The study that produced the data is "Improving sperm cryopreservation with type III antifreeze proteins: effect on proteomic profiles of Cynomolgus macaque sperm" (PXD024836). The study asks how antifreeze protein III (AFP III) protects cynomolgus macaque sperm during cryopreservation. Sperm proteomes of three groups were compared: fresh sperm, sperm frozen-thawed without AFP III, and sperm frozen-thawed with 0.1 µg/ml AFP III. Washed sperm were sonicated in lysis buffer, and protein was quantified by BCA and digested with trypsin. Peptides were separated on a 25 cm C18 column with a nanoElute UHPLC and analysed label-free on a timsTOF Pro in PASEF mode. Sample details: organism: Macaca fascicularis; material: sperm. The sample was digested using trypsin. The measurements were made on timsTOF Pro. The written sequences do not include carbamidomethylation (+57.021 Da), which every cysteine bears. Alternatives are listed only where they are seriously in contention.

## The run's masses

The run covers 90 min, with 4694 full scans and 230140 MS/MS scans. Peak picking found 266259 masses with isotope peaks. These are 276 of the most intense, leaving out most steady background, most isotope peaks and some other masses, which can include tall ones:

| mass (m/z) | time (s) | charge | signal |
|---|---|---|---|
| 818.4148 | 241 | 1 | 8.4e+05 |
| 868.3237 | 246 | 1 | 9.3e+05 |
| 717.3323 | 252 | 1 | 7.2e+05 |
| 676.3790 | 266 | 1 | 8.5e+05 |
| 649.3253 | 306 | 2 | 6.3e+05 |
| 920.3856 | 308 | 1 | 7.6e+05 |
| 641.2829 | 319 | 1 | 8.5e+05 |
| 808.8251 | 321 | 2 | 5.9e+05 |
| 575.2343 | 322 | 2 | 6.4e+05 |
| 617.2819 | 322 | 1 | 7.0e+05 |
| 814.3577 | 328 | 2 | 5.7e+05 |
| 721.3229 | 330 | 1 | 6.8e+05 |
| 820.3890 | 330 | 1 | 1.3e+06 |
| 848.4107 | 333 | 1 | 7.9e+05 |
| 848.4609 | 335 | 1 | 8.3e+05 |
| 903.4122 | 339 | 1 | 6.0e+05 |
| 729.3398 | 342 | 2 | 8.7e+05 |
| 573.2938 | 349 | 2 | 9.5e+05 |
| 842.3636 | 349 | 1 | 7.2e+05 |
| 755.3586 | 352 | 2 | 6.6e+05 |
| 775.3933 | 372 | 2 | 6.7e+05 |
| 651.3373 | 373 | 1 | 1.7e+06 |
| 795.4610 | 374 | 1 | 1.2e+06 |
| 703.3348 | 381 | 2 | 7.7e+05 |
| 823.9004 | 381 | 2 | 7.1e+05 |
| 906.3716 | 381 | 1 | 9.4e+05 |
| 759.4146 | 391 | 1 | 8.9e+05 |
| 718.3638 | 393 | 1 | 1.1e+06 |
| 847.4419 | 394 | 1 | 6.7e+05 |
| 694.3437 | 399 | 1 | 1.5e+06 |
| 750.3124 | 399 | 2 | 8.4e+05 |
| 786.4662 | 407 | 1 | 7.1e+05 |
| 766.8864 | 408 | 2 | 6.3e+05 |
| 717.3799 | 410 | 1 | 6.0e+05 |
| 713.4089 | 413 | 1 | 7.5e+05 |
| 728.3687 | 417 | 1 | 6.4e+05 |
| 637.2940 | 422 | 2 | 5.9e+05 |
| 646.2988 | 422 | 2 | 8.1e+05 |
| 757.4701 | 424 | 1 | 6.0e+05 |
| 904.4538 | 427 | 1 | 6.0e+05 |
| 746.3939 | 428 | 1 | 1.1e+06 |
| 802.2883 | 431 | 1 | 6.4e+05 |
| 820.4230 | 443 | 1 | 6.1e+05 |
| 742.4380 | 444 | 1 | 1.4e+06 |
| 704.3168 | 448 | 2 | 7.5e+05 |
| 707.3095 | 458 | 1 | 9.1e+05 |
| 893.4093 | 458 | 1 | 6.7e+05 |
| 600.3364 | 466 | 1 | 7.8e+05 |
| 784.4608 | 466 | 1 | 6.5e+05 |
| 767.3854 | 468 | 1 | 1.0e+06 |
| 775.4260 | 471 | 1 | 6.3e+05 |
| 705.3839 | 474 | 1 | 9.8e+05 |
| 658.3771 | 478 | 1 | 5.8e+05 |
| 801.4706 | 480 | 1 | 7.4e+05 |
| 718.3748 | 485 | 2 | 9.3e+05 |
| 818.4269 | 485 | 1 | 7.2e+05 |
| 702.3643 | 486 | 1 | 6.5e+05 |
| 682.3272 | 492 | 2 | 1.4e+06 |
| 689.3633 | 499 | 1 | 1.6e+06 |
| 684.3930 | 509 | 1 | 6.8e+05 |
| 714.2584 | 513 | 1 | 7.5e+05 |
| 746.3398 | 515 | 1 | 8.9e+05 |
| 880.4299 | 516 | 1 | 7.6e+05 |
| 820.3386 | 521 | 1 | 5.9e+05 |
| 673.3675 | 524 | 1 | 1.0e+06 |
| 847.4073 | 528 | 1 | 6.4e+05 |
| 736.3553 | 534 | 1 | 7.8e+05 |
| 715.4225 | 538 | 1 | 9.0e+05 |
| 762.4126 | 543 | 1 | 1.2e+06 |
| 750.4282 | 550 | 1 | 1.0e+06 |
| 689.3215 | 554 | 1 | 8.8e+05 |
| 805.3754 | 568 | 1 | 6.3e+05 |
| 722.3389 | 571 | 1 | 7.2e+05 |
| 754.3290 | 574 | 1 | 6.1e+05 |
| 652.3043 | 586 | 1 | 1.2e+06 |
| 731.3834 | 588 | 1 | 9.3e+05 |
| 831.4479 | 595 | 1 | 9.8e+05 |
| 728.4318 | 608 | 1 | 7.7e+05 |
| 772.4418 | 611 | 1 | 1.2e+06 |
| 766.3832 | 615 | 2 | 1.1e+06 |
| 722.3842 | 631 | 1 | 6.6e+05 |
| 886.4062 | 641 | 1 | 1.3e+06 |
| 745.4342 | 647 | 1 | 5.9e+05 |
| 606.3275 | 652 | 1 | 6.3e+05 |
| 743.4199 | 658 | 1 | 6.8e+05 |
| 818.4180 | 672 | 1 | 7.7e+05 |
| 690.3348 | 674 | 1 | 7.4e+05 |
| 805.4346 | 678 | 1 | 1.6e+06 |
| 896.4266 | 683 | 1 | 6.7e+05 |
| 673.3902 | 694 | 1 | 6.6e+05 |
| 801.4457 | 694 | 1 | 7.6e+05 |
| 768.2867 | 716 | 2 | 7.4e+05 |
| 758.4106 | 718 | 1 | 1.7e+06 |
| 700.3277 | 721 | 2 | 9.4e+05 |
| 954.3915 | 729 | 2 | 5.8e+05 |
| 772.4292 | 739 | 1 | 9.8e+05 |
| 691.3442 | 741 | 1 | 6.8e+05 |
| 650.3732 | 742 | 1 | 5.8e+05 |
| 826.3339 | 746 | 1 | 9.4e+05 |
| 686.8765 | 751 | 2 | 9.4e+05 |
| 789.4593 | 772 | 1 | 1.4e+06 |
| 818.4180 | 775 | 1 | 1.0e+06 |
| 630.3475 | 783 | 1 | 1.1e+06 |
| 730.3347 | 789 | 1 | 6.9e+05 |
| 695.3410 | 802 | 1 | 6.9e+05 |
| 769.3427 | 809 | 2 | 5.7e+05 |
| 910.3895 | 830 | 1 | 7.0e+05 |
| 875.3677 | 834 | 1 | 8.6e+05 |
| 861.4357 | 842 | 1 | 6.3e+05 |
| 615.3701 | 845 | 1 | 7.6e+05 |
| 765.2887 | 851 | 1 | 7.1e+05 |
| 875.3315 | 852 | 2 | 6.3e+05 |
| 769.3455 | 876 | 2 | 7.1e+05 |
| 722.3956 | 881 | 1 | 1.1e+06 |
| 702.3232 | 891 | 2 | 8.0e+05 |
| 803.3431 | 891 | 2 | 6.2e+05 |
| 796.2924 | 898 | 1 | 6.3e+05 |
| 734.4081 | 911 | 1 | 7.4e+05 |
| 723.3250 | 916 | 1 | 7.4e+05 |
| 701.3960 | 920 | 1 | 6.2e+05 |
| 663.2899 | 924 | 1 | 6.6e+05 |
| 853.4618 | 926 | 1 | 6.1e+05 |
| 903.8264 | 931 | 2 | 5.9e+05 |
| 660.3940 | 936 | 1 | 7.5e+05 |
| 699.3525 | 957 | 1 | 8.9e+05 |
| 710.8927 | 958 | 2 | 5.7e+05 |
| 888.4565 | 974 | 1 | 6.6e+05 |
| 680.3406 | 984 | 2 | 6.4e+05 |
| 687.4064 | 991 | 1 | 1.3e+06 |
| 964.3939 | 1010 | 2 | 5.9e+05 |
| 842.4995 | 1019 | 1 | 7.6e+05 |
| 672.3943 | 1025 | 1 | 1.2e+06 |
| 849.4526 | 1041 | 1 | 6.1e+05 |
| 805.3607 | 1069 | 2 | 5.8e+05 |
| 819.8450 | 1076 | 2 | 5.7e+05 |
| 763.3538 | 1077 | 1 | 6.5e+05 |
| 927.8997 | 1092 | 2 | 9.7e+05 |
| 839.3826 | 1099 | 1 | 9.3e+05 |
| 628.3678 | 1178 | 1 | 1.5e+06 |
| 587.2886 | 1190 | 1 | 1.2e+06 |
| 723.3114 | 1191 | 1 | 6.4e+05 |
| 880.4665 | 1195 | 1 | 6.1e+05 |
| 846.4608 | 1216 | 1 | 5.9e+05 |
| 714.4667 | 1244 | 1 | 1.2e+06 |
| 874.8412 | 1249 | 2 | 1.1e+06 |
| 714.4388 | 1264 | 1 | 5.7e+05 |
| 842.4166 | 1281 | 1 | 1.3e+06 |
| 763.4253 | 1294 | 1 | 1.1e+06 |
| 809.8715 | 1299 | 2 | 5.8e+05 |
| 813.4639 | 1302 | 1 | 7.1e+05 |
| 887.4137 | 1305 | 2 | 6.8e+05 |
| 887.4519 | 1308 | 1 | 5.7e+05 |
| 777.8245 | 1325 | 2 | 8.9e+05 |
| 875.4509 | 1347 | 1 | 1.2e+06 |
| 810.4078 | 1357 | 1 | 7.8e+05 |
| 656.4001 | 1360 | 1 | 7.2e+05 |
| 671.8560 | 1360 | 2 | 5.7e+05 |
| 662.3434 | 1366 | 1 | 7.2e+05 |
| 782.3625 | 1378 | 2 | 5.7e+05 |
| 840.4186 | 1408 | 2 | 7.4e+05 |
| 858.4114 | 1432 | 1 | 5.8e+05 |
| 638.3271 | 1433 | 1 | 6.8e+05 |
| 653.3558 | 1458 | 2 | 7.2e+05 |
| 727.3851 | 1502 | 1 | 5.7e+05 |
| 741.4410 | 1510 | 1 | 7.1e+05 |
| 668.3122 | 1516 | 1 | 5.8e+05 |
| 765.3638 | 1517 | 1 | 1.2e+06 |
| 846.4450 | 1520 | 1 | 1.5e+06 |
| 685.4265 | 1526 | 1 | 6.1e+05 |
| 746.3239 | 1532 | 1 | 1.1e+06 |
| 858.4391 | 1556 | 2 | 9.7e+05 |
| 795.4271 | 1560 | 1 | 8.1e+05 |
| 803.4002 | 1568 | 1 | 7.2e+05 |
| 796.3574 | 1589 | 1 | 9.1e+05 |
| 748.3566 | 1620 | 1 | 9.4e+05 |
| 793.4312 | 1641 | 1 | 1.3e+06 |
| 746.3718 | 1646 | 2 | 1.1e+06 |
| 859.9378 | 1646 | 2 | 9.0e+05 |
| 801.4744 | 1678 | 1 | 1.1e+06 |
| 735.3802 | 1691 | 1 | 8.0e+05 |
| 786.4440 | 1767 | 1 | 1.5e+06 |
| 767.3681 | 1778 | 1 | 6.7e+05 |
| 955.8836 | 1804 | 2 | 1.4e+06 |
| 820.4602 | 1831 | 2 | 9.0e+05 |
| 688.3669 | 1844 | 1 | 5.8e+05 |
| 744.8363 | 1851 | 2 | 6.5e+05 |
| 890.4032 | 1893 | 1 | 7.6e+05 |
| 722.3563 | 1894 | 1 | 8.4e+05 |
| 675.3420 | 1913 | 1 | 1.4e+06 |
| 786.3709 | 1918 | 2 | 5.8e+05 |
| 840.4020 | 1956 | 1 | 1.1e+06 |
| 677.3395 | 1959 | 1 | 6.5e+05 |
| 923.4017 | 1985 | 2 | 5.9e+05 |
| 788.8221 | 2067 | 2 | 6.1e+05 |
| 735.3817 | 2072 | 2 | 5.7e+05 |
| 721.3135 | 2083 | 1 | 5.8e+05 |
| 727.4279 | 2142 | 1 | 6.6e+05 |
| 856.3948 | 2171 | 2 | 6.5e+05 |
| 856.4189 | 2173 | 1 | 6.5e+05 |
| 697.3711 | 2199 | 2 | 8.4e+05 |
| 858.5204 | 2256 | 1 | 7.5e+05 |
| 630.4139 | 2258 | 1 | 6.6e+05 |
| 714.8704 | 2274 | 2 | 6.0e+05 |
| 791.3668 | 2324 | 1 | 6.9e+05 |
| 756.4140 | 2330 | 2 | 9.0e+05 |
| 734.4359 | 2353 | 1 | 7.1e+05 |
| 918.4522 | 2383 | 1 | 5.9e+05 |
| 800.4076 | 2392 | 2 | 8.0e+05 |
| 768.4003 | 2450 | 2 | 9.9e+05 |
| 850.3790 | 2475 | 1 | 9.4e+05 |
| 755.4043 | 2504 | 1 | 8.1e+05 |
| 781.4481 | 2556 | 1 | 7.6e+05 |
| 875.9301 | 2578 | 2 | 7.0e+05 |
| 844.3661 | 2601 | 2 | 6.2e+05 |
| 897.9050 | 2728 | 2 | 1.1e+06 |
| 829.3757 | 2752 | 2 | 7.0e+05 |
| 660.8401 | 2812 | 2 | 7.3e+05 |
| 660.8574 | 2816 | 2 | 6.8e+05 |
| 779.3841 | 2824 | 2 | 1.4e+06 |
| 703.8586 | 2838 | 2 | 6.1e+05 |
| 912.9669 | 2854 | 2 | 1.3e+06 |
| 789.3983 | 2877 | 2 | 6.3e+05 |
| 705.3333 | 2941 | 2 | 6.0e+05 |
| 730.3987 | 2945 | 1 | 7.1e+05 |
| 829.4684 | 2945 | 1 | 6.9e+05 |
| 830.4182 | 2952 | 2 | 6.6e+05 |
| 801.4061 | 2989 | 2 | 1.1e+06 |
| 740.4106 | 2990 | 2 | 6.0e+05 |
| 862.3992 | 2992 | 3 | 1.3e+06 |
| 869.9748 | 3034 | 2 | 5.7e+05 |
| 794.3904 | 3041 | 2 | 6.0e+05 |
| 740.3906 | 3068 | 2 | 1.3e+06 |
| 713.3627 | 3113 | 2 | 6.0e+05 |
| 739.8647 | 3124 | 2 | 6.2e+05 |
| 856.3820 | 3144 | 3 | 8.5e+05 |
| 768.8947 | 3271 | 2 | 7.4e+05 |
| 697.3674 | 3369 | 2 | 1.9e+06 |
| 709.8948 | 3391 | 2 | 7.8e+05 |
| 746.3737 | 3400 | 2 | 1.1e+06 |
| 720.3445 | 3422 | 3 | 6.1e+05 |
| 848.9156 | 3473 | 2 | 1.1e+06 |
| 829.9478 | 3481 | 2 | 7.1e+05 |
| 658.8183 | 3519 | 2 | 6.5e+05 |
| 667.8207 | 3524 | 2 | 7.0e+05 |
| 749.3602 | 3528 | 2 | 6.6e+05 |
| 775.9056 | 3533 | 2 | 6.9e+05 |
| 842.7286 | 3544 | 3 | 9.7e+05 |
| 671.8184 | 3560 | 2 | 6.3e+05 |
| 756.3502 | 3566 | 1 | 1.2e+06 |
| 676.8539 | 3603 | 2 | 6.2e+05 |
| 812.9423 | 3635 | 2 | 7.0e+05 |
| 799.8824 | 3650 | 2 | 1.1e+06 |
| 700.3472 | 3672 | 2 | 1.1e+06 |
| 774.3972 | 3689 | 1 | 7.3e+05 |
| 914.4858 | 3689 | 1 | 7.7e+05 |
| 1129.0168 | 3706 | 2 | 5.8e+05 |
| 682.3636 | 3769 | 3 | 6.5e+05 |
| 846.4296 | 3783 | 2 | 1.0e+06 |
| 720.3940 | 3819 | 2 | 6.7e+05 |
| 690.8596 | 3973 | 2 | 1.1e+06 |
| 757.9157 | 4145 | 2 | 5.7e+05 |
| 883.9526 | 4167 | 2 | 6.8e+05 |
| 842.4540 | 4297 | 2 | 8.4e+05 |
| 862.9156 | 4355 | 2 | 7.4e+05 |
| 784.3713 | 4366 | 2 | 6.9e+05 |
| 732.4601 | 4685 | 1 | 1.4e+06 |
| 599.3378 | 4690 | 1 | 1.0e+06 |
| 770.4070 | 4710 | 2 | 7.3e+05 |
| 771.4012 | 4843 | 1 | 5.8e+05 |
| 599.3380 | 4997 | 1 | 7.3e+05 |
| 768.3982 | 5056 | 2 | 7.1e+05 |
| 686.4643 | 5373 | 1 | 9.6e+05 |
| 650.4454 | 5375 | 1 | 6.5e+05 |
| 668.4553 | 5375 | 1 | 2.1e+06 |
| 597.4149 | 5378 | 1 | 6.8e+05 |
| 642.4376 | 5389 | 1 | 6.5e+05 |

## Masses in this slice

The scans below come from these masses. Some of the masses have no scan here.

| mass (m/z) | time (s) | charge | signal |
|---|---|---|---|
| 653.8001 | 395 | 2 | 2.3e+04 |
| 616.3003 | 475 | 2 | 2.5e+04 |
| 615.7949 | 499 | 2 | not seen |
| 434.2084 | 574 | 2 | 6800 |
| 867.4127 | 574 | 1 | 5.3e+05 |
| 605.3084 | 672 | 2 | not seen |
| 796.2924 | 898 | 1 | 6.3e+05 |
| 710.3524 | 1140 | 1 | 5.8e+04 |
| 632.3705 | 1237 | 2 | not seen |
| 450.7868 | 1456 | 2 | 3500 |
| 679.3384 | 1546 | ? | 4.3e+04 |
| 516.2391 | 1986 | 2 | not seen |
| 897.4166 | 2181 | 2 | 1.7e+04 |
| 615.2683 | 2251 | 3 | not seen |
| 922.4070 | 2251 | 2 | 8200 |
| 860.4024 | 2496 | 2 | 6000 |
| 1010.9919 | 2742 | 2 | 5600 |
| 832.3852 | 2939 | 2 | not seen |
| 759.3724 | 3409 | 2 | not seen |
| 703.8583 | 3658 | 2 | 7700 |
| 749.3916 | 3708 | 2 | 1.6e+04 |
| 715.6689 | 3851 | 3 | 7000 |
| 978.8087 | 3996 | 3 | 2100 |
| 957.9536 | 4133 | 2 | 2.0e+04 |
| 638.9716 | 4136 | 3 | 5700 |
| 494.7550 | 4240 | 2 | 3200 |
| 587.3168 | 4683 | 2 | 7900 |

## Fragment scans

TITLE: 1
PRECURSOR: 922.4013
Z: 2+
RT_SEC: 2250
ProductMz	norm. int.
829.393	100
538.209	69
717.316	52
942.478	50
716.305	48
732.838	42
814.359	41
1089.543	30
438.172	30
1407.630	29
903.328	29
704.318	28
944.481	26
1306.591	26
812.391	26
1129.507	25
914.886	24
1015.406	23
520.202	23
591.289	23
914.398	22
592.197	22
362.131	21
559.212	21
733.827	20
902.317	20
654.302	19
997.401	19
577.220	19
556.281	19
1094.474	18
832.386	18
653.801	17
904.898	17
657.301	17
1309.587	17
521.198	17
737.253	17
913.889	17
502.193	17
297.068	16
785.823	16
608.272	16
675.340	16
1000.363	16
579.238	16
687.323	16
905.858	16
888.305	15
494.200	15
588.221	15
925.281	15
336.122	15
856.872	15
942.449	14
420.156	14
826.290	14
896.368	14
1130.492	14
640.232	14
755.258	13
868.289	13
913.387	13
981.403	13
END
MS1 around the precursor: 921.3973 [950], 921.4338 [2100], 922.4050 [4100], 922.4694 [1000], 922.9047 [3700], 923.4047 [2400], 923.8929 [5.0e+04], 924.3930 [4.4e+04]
Sequence: N(+0.98)TYGTGCFLLCNTGHK (firm, 99%)
Matched peaks:
556.28: y5
716.31: y6
829.39: y7
942.48: y8
1089.54: y9
1306.59: y11
653.80: y11++
1407.63: y12
704.32: y12++
732.84: y13++
814.36: y14++
538.21: b5
755.26: b7
902.32: b8
1015.41: b9
362.13: b3-H2O
520.20: b5-H2O
577.22: b6-H2O
737.25: b7-H2O
997.40: b9-H2O
913.39: p-H2O++
913.89: p-NH3++
654.30: y11++ isotope
914.40: p-NH3++ isotope

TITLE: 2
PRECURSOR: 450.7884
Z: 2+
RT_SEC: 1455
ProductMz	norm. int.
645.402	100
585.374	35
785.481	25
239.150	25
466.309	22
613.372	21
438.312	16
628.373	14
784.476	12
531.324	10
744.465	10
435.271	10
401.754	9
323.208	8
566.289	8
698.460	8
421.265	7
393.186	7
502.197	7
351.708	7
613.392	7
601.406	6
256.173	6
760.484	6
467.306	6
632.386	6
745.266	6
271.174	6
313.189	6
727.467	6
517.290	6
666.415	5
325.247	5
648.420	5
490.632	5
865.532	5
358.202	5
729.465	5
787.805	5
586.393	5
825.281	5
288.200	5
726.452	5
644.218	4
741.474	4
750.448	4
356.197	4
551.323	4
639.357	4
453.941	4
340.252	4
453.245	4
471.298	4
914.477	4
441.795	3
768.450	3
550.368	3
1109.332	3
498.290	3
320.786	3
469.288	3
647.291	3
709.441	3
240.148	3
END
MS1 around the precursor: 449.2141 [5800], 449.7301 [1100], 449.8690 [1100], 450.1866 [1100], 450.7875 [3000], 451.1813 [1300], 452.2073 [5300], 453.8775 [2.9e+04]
Sequence: VRPLFLR (good, 85%); else other (speculative, 15%)
Matched peaks:
288.20: y2
435.27: y3
645.40: y5
323.21: y5++
256.17: b2
466.31: b4
613.37: b5
726.45: b6
271.17: y2-NH3
531.32: y4-NH3
628.37: y5-NH3
784.48: y6-NH3
239.15: b2-NH3
709.44: b6-NH3
438.31: a4
698.46: a6
441.80: p-H2O++

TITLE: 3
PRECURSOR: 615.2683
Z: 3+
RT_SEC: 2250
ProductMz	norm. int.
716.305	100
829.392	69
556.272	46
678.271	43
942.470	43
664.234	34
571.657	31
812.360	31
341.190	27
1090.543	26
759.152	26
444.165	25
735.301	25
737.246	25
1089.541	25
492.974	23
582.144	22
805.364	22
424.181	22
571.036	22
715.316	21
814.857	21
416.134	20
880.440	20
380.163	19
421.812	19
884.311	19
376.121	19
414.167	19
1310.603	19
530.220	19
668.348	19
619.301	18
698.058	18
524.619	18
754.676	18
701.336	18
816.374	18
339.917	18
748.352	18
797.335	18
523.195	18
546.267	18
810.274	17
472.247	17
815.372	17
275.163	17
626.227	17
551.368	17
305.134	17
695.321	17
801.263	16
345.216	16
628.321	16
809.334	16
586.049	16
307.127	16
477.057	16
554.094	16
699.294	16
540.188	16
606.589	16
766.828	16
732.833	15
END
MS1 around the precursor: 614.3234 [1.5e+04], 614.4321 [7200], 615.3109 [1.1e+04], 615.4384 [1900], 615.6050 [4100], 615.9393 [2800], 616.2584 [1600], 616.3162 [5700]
The same neutral mass as scan 1, at another charge and at about the same time. Shared peaks include that scan's y6, y7, y8, y9 and y13++.
Sequence: N(+0.98)TYGTGCFLLCNTGHK (fair, 75%); else other (speculative, 25%)
Matched peaks:
341.19: y3
716.31: y6
829.39: y7
942.47: y8
1089.54: y9
732.83: y13++
812.36: y7-NH3
695.32: y12-H2O++
805.36: y14-H2O++
737.25: b7-H2O
884.31: b8-H2O
1090.54: y9 isotope

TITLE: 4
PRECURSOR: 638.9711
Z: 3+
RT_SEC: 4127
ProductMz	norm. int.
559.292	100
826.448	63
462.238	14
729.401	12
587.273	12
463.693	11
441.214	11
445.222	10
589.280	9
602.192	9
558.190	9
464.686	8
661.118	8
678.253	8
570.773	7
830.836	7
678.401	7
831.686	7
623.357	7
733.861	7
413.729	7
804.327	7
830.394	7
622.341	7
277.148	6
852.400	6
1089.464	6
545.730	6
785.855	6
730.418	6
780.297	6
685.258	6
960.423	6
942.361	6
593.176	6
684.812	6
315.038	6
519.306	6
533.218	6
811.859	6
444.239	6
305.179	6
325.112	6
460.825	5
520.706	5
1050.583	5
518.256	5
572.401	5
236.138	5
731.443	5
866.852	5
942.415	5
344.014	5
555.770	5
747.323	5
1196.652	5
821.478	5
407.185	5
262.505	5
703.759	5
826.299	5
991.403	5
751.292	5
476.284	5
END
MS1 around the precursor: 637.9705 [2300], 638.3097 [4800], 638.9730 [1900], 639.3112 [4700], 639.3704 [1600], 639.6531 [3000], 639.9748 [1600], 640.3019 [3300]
Sequence: YLYFVCNEPGLPWTR (good, 90%)
Matched peaks:
462.24: y3
559.29: y4
729.40: y6
826.45: y7
413.73: y7++
277.15: b2
960.42: b7
1089.46: b8
445.22: y3-NH3
942.42: b7-H2O

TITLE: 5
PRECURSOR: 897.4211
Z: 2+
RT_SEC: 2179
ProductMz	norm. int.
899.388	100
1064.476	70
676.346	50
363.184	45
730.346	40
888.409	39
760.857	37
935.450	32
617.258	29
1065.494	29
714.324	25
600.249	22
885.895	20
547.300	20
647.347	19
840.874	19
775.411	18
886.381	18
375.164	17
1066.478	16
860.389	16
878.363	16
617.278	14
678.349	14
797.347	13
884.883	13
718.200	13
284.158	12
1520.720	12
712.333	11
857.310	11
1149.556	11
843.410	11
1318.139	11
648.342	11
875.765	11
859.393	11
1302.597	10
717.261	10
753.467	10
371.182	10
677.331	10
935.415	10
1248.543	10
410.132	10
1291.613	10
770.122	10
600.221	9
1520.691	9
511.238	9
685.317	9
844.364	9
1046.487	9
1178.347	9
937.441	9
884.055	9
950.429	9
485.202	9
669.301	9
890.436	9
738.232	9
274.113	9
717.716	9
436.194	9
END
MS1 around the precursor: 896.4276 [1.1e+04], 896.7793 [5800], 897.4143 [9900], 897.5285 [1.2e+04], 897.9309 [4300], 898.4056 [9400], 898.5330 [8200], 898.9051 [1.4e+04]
Sequence: LCTQNLECVEAISEK (firm, 99%)
Matched peaks:
363.18: y3
547.30: y5
676.35: y6
775.41: y7
935.45: y8
1064.48: y9
1291.61: y11
1520.72: y13
760.86: y13++
840.87: y14++
375.16: b3
617.28: b5
730.35: b6
859.39: b7
1046.49: y9-H2O
600.25: b5-NH3
712.33: b6-H2O
888.41: p-H2O++

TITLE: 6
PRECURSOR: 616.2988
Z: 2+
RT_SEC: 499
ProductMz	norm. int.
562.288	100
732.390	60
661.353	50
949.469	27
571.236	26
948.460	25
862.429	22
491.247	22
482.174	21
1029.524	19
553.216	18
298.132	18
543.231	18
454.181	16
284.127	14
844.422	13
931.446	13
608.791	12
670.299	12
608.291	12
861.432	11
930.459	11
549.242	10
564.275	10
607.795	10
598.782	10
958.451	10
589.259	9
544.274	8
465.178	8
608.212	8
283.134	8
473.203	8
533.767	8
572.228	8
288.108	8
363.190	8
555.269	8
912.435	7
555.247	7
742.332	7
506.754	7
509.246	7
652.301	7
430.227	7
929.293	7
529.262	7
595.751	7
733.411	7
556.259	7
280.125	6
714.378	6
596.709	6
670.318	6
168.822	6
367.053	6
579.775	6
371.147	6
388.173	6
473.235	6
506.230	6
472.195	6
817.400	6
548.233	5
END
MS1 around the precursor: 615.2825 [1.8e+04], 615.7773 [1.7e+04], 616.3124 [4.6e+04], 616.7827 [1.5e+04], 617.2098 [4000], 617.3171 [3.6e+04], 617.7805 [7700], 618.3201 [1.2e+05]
Sequence: SN(-17.03)VSEAVAQSTR (tentative, 40%); else other (tentative, 60%)
Matched peaks:
363.19: y3
491.25: y4
562.29: y5
661.35: y6
732.39: y7
861.43: y8
948.46: y9
284.13: b3
371.15: b4
571.24: b6
670.30: b7
473.24: y4-H2O
544.27: y5-H2O
714.38: y7-H2O
844.42: y8-NH3
930.46: y9-H2O
931.45: y9-NH3
1029.52: y10-H2O
564.28: y11-NH3++
482.17: b5-H2O
553.22: b6-H2O
543.23: a6
949.47: y9 isotope

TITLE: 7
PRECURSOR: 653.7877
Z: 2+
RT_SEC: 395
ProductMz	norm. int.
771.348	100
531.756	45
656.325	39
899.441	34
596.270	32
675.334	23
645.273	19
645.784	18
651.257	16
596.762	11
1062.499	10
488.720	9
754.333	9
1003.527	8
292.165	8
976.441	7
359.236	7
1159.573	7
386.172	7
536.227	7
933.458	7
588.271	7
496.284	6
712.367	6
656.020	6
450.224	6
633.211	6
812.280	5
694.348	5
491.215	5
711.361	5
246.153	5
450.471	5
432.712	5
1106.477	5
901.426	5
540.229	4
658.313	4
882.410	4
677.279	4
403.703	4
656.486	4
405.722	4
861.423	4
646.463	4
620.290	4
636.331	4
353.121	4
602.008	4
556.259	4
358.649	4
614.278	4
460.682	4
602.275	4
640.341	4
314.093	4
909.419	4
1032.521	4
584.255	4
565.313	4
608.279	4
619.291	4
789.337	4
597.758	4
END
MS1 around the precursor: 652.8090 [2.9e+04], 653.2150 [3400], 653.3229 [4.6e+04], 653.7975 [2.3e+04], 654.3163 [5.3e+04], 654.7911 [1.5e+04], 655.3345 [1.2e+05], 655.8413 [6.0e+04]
Sequence: DEYKDCHLAR (firm, 99%)
Matched peaks:
246.15: y2
359.24: y3
656.33: y5
771.35: y6
899.44: y7
450.22: y7++
1062.50: y8
531.76: y8++
596.27: y9++
536.23: b4
651.26: b5
882.41: y7-NH3
645.27: p-NH3++
292.17: int(YK)

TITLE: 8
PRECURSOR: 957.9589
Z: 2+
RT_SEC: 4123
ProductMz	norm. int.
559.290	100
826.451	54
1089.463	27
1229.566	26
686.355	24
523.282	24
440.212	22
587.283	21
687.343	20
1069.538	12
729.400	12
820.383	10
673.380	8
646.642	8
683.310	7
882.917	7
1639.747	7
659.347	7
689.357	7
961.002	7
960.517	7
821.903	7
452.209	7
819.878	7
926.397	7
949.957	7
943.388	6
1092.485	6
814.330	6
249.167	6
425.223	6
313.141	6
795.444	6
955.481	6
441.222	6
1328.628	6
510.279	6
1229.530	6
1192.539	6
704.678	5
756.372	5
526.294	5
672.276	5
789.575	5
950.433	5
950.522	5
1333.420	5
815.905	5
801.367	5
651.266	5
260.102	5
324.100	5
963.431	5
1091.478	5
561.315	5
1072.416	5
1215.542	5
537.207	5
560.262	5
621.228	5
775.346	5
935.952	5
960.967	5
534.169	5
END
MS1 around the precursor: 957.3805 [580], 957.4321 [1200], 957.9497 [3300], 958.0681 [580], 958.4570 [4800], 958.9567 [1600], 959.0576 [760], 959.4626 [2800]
Same neutral mass as scan 4, in a different charge state and at about the same time. Shared peaks include scan 4's b8, y4, y6 and y7.
Sequence: YLYFVCNEPGLPWTR (firm, 99%)
Matched peaks:
559.29: y4
729.40: y6
826.45: y7
955.48: y8
1069.54: y9
1229.57: y10
1328.63: y11
819.88: y13++
440.21: b3
587.28: b4
686.36: b5
1089.46: b8
1639.75: b13
943.39: b7-NH3
820.38: y13++ isotope

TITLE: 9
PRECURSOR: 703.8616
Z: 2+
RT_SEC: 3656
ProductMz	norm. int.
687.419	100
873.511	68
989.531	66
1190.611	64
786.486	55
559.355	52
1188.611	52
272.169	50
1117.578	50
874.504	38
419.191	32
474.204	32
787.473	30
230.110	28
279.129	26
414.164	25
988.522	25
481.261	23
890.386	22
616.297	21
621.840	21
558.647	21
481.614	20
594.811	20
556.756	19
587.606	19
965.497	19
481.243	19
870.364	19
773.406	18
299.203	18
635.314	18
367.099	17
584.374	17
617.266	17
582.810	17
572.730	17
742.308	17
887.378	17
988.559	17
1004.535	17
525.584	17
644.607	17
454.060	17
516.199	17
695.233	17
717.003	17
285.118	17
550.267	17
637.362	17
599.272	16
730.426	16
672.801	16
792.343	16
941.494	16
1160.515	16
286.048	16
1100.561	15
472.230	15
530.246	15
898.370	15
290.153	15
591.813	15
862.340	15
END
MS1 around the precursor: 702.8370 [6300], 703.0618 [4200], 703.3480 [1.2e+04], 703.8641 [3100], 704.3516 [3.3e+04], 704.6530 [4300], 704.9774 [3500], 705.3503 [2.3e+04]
Sequence: FAAEDSVQWLLK (firm, 99%)
Matched peaks:
559.36: y4
687.42: y5
786.49: y6
873.51: y7
988.56: y8
1117.58: y9
1188.61: y10
594.81: y10++
290.15: b3
419.19: b4
1100.56: y9-NH3
516.20: b5-H2O

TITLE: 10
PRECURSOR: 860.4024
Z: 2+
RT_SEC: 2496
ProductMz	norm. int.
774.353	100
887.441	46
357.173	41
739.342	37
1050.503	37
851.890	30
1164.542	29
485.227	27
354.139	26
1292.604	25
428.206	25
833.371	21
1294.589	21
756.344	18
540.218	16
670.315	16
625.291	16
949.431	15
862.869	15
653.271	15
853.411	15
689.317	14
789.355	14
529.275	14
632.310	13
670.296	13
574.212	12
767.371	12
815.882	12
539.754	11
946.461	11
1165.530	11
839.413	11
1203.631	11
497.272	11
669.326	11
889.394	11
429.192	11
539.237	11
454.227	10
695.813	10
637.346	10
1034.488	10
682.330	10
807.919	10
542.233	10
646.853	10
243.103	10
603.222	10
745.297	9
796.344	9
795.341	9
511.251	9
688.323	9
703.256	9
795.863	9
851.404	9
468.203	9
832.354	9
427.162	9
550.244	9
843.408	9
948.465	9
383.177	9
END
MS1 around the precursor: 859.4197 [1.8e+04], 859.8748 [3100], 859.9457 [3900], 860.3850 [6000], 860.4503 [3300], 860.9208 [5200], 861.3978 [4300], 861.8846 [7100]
Sequence: IENAGANYLSETLTSH (firm, 99%)
Matched peaks:
243.10: y2
774.35: y7
887.44: y8
1050.50: y9
1164.54: y10
1292.60: y12
682.33: y13++
739.34: y14++
357.17: b3
428.21: b4
485.23: b5
670.32: b7
833.37: b8
946.46: b9
669.33: y6-H2O
756.34: y7-H2O
795.34: y15-NH3++
468.20: b5-NH3
539.24: b6-NH3
653.27: b7-NH3
851.40: p-H2O++
851.89: p-NH3++

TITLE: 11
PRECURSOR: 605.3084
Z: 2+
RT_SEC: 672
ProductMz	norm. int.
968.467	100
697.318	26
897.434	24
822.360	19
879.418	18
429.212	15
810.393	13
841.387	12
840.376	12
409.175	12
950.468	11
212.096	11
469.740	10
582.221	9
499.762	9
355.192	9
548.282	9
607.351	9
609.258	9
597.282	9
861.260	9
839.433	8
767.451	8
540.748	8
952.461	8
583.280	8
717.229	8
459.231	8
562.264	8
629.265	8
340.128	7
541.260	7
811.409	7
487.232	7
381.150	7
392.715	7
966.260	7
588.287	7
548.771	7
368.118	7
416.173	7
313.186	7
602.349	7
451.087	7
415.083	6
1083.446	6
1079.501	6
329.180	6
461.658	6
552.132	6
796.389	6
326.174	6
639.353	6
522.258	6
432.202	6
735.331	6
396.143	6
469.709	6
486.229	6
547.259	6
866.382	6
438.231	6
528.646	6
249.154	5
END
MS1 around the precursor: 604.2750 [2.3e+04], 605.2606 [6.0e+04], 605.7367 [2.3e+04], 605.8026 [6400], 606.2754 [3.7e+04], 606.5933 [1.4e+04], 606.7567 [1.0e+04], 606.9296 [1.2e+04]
Sequence: IQASLNPSDHK (firm, 99%)
Matched peaks:
486.23: y4
583.28: y5
697.32: y6
810.39: y7
897.43: y8
968.47: y9
548.77: y10++
313.19: b3
879.42: y8-H2O
950.47: y9-H2O
1079.50: y10-NH3

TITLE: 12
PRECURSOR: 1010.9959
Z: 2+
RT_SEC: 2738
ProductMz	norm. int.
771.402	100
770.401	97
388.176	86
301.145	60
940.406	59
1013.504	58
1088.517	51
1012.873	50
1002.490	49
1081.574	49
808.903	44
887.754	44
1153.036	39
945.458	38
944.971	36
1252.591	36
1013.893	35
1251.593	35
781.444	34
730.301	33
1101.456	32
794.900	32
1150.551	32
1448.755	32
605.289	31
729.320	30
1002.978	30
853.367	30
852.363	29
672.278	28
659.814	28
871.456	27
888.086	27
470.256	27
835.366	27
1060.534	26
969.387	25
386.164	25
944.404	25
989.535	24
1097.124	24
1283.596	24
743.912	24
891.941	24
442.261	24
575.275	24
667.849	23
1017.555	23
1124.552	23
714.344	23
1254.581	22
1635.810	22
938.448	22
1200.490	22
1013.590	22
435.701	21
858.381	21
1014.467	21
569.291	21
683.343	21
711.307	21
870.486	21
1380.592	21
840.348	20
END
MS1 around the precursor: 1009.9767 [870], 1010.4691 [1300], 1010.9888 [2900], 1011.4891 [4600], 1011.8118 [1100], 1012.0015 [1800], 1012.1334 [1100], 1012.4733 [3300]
Sequence: MGSHEPTISPLTPVSVSPAN (good, 90%)
Matched peaks:
301.15: y3
388.18: y4
770.40: y8
871.46: y9
1081.57: y11
945.46: y19++
853.37: b8
940.41: b9
1150.55: b11
1251.59: b12
944.97: b19++
835.37: b8-H2O
1002.49: p-NH3++
470.26: int(PVSVS)
1252.59: b12 isotope

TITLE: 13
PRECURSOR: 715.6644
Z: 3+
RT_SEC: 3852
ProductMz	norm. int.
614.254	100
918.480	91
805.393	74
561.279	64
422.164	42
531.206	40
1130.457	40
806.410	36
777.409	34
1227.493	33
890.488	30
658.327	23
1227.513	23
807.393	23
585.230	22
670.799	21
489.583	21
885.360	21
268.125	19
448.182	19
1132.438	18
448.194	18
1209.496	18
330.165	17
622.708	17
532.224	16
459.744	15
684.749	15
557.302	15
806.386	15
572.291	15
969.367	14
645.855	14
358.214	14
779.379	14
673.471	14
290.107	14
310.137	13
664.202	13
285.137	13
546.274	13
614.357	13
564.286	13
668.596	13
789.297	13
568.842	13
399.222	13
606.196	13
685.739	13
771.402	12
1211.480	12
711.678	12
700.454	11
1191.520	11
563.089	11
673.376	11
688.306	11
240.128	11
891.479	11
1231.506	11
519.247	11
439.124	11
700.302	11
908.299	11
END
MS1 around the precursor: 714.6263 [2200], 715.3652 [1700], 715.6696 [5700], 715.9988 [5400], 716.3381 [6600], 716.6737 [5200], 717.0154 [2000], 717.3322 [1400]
Sequence: FHYLPFLPSTEDIYDCK (firm, 99%)
Matched peaks:
422.16: y3
585.23: y4
1130.46: y9
1227.51: y10
614.25: y10++
670.80: y11++
285.14: b2
448.19: b3
561.28: b4
658.33: b5
805.39: b6
918.48: b7
459.74: b7++
1209.50: y10-H2O
890.49: a7
399.22: int(LPST)
439.12: int(YDC)

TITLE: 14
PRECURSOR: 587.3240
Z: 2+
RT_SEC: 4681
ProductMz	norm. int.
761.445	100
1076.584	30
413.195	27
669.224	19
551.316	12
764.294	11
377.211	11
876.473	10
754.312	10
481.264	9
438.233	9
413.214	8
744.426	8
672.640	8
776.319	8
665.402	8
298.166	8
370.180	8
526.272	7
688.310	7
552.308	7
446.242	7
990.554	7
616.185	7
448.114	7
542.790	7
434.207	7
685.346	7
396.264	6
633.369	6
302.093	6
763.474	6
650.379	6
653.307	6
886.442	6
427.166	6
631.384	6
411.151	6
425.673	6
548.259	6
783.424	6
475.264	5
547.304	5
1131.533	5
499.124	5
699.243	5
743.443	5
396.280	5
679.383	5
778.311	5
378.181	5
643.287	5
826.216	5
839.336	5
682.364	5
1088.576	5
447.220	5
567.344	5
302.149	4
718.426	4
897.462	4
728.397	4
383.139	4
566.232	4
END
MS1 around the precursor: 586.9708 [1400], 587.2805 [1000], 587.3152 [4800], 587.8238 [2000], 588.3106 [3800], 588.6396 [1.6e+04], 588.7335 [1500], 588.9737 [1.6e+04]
Sequence: PSLDPLLSGFK (firm, 99%)
Matched peaks:
438.23: y4
551.32: y5
761.45: y7
876.47: y8
1076.58: y10
413.20: b4
743.44: y7-H2O
744.43: y7-NH3

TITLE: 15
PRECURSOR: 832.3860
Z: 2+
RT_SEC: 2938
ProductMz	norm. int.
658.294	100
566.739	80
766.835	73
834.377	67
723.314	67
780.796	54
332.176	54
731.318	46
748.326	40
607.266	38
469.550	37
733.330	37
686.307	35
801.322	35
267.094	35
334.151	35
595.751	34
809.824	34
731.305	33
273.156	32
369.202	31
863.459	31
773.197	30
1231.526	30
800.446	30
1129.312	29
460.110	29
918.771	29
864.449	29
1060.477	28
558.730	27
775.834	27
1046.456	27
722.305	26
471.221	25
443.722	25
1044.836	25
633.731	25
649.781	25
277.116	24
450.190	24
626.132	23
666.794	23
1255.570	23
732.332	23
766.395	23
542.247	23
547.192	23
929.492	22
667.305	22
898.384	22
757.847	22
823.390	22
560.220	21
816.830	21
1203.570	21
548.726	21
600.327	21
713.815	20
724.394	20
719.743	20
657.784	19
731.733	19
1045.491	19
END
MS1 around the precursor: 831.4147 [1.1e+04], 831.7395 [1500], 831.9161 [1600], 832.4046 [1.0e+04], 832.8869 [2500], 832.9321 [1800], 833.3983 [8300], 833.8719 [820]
Sequence: RPSANCDPFSVTEAL (firm, 99%)
Matched peaks:
332.18: y3
766.40: y7
863.46: y8
686.31: b6
801.32: b7
898.38: b8
566.74: b10++
1231.53: b11
666.79: b12++
731.32: b13++
766.84: b14++
607.27: b11-H2O++
657.78: b12-H2O++
658.29: b12-NH3++
722.31: b13-H2O++
757.85: b14-H2O++
823.39: p-H2O++

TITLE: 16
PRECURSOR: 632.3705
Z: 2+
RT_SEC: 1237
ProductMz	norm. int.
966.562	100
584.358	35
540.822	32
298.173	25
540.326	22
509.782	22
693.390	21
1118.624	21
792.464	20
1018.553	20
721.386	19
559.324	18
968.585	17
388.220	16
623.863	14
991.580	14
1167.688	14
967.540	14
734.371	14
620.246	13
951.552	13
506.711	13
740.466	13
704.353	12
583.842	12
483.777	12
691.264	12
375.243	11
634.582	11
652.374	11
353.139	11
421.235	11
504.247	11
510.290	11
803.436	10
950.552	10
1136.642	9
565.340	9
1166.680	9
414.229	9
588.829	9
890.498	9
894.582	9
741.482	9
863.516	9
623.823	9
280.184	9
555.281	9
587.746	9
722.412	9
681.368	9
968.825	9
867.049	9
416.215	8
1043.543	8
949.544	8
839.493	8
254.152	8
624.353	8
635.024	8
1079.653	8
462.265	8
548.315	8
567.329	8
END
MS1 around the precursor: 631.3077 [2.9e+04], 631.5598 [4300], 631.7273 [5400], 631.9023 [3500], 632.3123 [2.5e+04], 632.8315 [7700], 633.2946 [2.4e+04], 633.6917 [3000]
Sequence: PSLPERPLQVK (firm, 99%)
Matched peaks:
740.47: y6
966.56: y8
1079.65: y9
540.33: y9++
1166.68: y10
583.84: y10++
298.17: b3
890.50: b8
1018.55: b9
509.78: b9++
949.54: y8-NH3
721.39: int(PERPLQ)
950.55: y8-NH3 isotope

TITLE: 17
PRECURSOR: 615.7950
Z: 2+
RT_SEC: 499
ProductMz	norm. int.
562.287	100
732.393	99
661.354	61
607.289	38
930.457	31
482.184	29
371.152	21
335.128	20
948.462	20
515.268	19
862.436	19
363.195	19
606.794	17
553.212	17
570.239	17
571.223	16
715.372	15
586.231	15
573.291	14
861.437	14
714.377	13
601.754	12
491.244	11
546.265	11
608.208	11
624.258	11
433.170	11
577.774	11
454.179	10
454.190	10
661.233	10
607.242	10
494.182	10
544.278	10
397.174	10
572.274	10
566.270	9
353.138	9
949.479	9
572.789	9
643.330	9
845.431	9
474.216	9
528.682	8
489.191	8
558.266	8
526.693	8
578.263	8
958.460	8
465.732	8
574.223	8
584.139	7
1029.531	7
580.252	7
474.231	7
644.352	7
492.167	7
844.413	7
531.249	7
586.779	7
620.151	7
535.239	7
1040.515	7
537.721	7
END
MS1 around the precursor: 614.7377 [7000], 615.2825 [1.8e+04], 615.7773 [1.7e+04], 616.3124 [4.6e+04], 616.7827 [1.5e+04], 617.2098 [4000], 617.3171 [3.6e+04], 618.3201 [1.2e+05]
Sequence: SNVS(-18.01)EAVAQSTR (fair, 70%); else S(-18.01)NVSEAVAQSTR (speculative, 15%); else other (speculative, 15%)
The doubt is over which residue is modified.
Matched peaks, assuming the first:
363.20: y3
562.29: y5
661.35: y6
732.39: y7
861.44: y8
930.46: y9
465.73: y9++
1029.53: y10
515.27: y10++
570.24: b6
474.23: y4-NH3
544.28: y5-H2O
714.38: y7-H2O
715.37: y7-NH3
844.41: y8-NH3
353.14: b4-NH3
482.18: b5-NH3
553.21: b6-NH3
606.79: p-H2O++
607.29: p-NH3++

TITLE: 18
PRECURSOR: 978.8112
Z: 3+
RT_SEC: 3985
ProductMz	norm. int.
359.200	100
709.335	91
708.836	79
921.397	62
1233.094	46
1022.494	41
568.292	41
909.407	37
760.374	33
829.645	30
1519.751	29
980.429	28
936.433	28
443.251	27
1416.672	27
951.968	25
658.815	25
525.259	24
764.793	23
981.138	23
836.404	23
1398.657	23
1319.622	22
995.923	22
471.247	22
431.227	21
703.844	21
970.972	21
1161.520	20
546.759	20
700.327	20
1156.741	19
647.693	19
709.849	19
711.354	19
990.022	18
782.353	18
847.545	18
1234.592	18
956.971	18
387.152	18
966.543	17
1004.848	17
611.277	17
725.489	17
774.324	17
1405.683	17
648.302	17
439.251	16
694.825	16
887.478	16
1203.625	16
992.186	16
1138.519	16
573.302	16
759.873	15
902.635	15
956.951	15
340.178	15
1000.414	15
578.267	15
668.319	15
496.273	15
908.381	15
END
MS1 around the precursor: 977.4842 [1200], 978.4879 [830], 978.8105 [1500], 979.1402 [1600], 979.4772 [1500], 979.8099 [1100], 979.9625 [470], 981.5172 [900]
Sequence: LEDLPPEDLPSQALPVEGLSEQSMPSR (good, 90%)
Matched peaks:
359.20: y3
921.40: y8
1319.62: y12
1416.67: y13
708.84: y13++
956.97: y18++
471.25: b4
568.29: b5
909.41: b8
1022.49: b9
1405.68: b13
1398.66: y13-H2O
700.33: y13-NH3++
439.25: int(LPVE)
496.27: int(PVEGL)
709.34: y13++ isotope

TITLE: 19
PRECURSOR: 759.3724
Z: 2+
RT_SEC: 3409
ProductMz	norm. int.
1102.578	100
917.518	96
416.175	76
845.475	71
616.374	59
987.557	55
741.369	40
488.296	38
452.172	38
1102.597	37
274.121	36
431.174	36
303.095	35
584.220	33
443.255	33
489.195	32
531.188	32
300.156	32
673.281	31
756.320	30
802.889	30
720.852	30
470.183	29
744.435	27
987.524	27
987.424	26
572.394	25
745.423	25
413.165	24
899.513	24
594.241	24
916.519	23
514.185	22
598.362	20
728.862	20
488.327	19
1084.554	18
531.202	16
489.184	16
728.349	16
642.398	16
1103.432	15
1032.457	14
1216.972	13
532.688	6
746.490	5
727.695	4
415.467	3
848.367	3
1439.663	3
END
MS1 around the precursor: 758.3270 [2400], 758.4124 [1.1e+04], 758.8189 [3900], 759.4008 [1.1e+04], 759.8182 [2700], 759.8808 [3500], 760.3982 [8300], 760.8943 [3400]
Sequence: not identified

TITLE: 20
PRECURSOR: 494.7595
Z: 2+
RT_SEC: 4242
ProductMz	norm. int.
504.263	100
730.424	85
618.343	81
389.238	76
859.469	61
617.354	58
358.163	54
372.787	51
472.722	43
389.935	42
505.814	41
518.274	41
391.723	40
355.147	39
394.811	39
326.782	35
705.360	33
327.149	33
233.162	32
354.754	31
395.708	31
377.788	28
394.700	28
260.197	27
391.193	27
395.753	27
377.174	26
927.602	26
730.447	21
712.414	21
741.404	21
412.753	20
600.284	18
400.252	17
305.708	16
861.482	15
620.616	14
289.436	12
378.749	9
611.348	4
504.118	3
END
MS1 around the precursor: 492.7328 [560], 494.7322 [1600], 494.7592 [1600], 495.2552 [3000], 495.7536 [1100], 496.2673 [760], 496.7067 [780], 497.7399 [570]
Sequence: EEIIDELK (firm, 99%)
Matched peaks:
260.20: y2
389.24: y3
504.26: y4
617.35: y5
730.42: y6
859.47: y7
600.28: b5
712.41: y6-H2O

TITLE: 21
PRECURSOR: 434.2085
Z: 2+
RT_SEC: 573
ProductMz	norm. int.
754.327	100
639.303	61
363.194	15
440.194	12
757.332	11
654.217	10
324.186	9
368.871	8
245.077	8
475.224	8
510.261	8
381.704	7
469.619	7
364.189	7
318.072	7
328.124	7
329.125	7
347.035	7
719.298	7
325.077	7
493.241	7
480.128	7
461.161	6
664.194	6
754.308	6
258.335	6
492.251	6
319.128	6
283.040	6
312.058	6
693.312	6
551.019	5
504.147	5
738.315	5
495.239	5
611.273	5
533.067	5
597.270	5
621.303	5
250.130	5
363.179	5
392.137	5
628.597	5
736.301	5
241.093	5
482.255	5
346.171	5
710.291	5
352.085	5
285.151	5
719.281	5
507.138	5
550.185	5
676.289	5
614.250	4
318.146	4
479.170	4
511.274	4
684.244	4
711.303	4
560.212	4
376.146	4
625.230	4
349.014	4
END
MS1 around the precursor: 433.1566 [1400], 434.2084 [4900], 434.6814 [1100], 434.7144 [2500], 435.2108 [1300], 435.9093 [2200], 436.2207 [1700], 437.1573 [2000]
Sequence: IDEFSTR (firm, 99%)
Matched peaks:
363.19: y3
510.26: y4
639.30: y5
754.33: y6
346.17: y3-NH3
492.25: y4-H2O
479.17: int(DEFS)

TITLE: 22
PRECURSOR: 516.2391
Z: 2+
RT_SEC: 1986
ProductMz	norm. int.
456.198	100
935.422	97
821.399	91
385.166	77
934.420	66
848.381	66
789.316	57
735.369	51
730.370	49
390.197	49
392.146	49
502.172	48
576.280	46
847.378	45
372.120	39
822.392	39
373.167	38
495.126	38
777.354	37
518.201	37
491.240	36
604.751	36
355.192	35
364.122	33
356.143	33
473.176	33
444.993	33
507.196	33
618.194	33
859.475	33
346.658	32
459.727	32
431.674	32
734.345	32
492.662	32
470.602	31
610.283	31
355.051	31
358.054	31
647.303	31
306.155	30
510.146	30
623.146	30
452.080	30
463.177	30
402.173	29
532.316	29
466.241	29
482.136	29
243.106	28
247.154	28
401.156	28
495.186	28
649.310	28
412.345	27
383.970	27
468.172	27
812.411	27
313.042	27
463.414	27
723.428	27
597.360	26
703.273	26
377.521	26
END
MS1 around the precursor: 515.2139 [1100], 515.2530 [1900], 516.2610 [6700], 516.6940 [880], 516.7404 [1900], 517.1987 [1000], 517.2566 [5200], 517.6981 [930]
Sequence: PSAEAWNEK (fair, 80%); else other (speculative, 20%)
Matched peaks:
390.20: y3
576.28: y4
647.30: y5
847.38: y7
934.42: y8
385.17: b4
456.20: b5
373.17: y3-NH3

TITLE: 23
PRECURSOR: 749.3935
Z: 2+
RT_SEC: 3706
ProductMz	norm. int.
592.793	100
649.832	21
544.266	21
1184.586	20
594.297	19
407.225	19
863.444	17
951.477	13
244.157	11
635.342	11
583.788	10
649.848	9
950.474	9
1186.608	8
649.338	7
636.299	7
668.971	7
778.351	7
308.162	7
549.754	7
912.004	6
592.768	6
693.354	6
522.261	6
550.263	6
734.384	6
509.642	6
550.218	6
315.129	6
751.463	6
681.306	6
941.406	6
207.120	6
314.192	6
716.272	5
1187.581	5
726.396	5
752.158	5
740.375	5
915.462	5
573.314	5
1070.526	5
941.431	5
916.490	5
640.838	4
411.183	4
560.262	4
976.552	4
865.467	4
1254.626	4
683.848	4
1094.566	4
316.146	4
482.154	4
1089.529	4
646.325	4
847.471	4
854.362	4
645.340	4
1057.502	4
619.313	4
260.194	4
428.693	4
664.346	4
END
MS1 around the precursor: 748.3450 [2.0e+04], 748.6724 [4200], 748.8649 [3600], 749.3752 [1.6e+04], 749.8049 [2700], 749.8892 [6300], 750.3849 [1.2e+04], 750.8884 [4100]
Sequence: LSIPHSDLLDYPK (firm, 99%)
Matched peaks:
407.23: y3
863.44: y7
950.47: y8
544.27: y9++
1184.59: y10
592.79: y10++
649.34: y11++
635.34: b6
1254.63: b11
583.79: y10-H2O++
683.85: y12-H2O++
316.15: int(SDL)

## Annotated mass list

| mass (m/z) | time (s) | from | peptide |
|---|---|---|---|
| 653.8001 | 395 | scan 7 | DEYKDCHLAR |
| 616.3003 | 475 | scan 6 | SN(-17.03)VSEAVAQSTR (only a guess) |
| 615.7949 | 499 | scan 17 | SNVS(-18.01)EAVAQSTR (site uncertain) |
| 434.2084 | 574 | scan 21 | IDEFSTR |
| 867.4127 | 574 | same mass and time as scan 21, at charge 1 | IDEFSTR |
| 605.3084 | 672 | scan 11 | IQASLNPSDHK |
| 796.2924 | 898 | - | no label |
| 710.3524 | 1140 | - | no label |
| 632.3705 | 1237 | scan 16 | PSLPERPLQVK |
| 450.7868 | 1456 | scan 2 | VRPLFLR |
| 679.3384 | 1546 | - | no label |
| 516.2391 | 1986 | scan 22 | PSAEAWNEK (uncertain) |
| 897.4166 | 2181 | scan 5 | LCTQNLECVEAISEK |
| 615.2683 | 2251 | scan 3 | N(+0.98)TYGTGCFLLCNTGHK (uncertain) |
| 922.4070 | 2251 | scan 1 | N(+0.98)TYGTGCFLLCNTGHK |
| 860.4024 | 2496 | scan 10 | IENAGANYLSETLTSH |
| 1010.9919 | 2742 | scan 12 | MGSHEPTISPLTPVSVSPAN |
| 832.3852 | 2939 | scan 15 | RPSANCDPFSVTEAL |
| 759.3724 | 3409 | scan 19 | no label |
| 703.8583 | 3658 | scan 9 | FAAEDSVQWLLK |
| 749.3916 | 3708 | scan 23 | LSIPHSDLLDYPK |
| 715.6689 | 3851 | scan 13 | FHYLPFLPSTEDIYDCK |
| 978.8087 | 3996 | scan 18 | LEDLPPEDLPSQALPVEGLSEQSMPSR |
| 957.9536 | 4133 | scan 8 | YLYFVCNEPGLPWTR |
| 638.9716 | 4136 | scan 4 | YLYFVCNEPGLPWTR |
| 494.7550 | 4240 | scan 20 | EEIIDELK |
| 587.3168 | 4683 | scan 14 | PSLDPLLSGFK |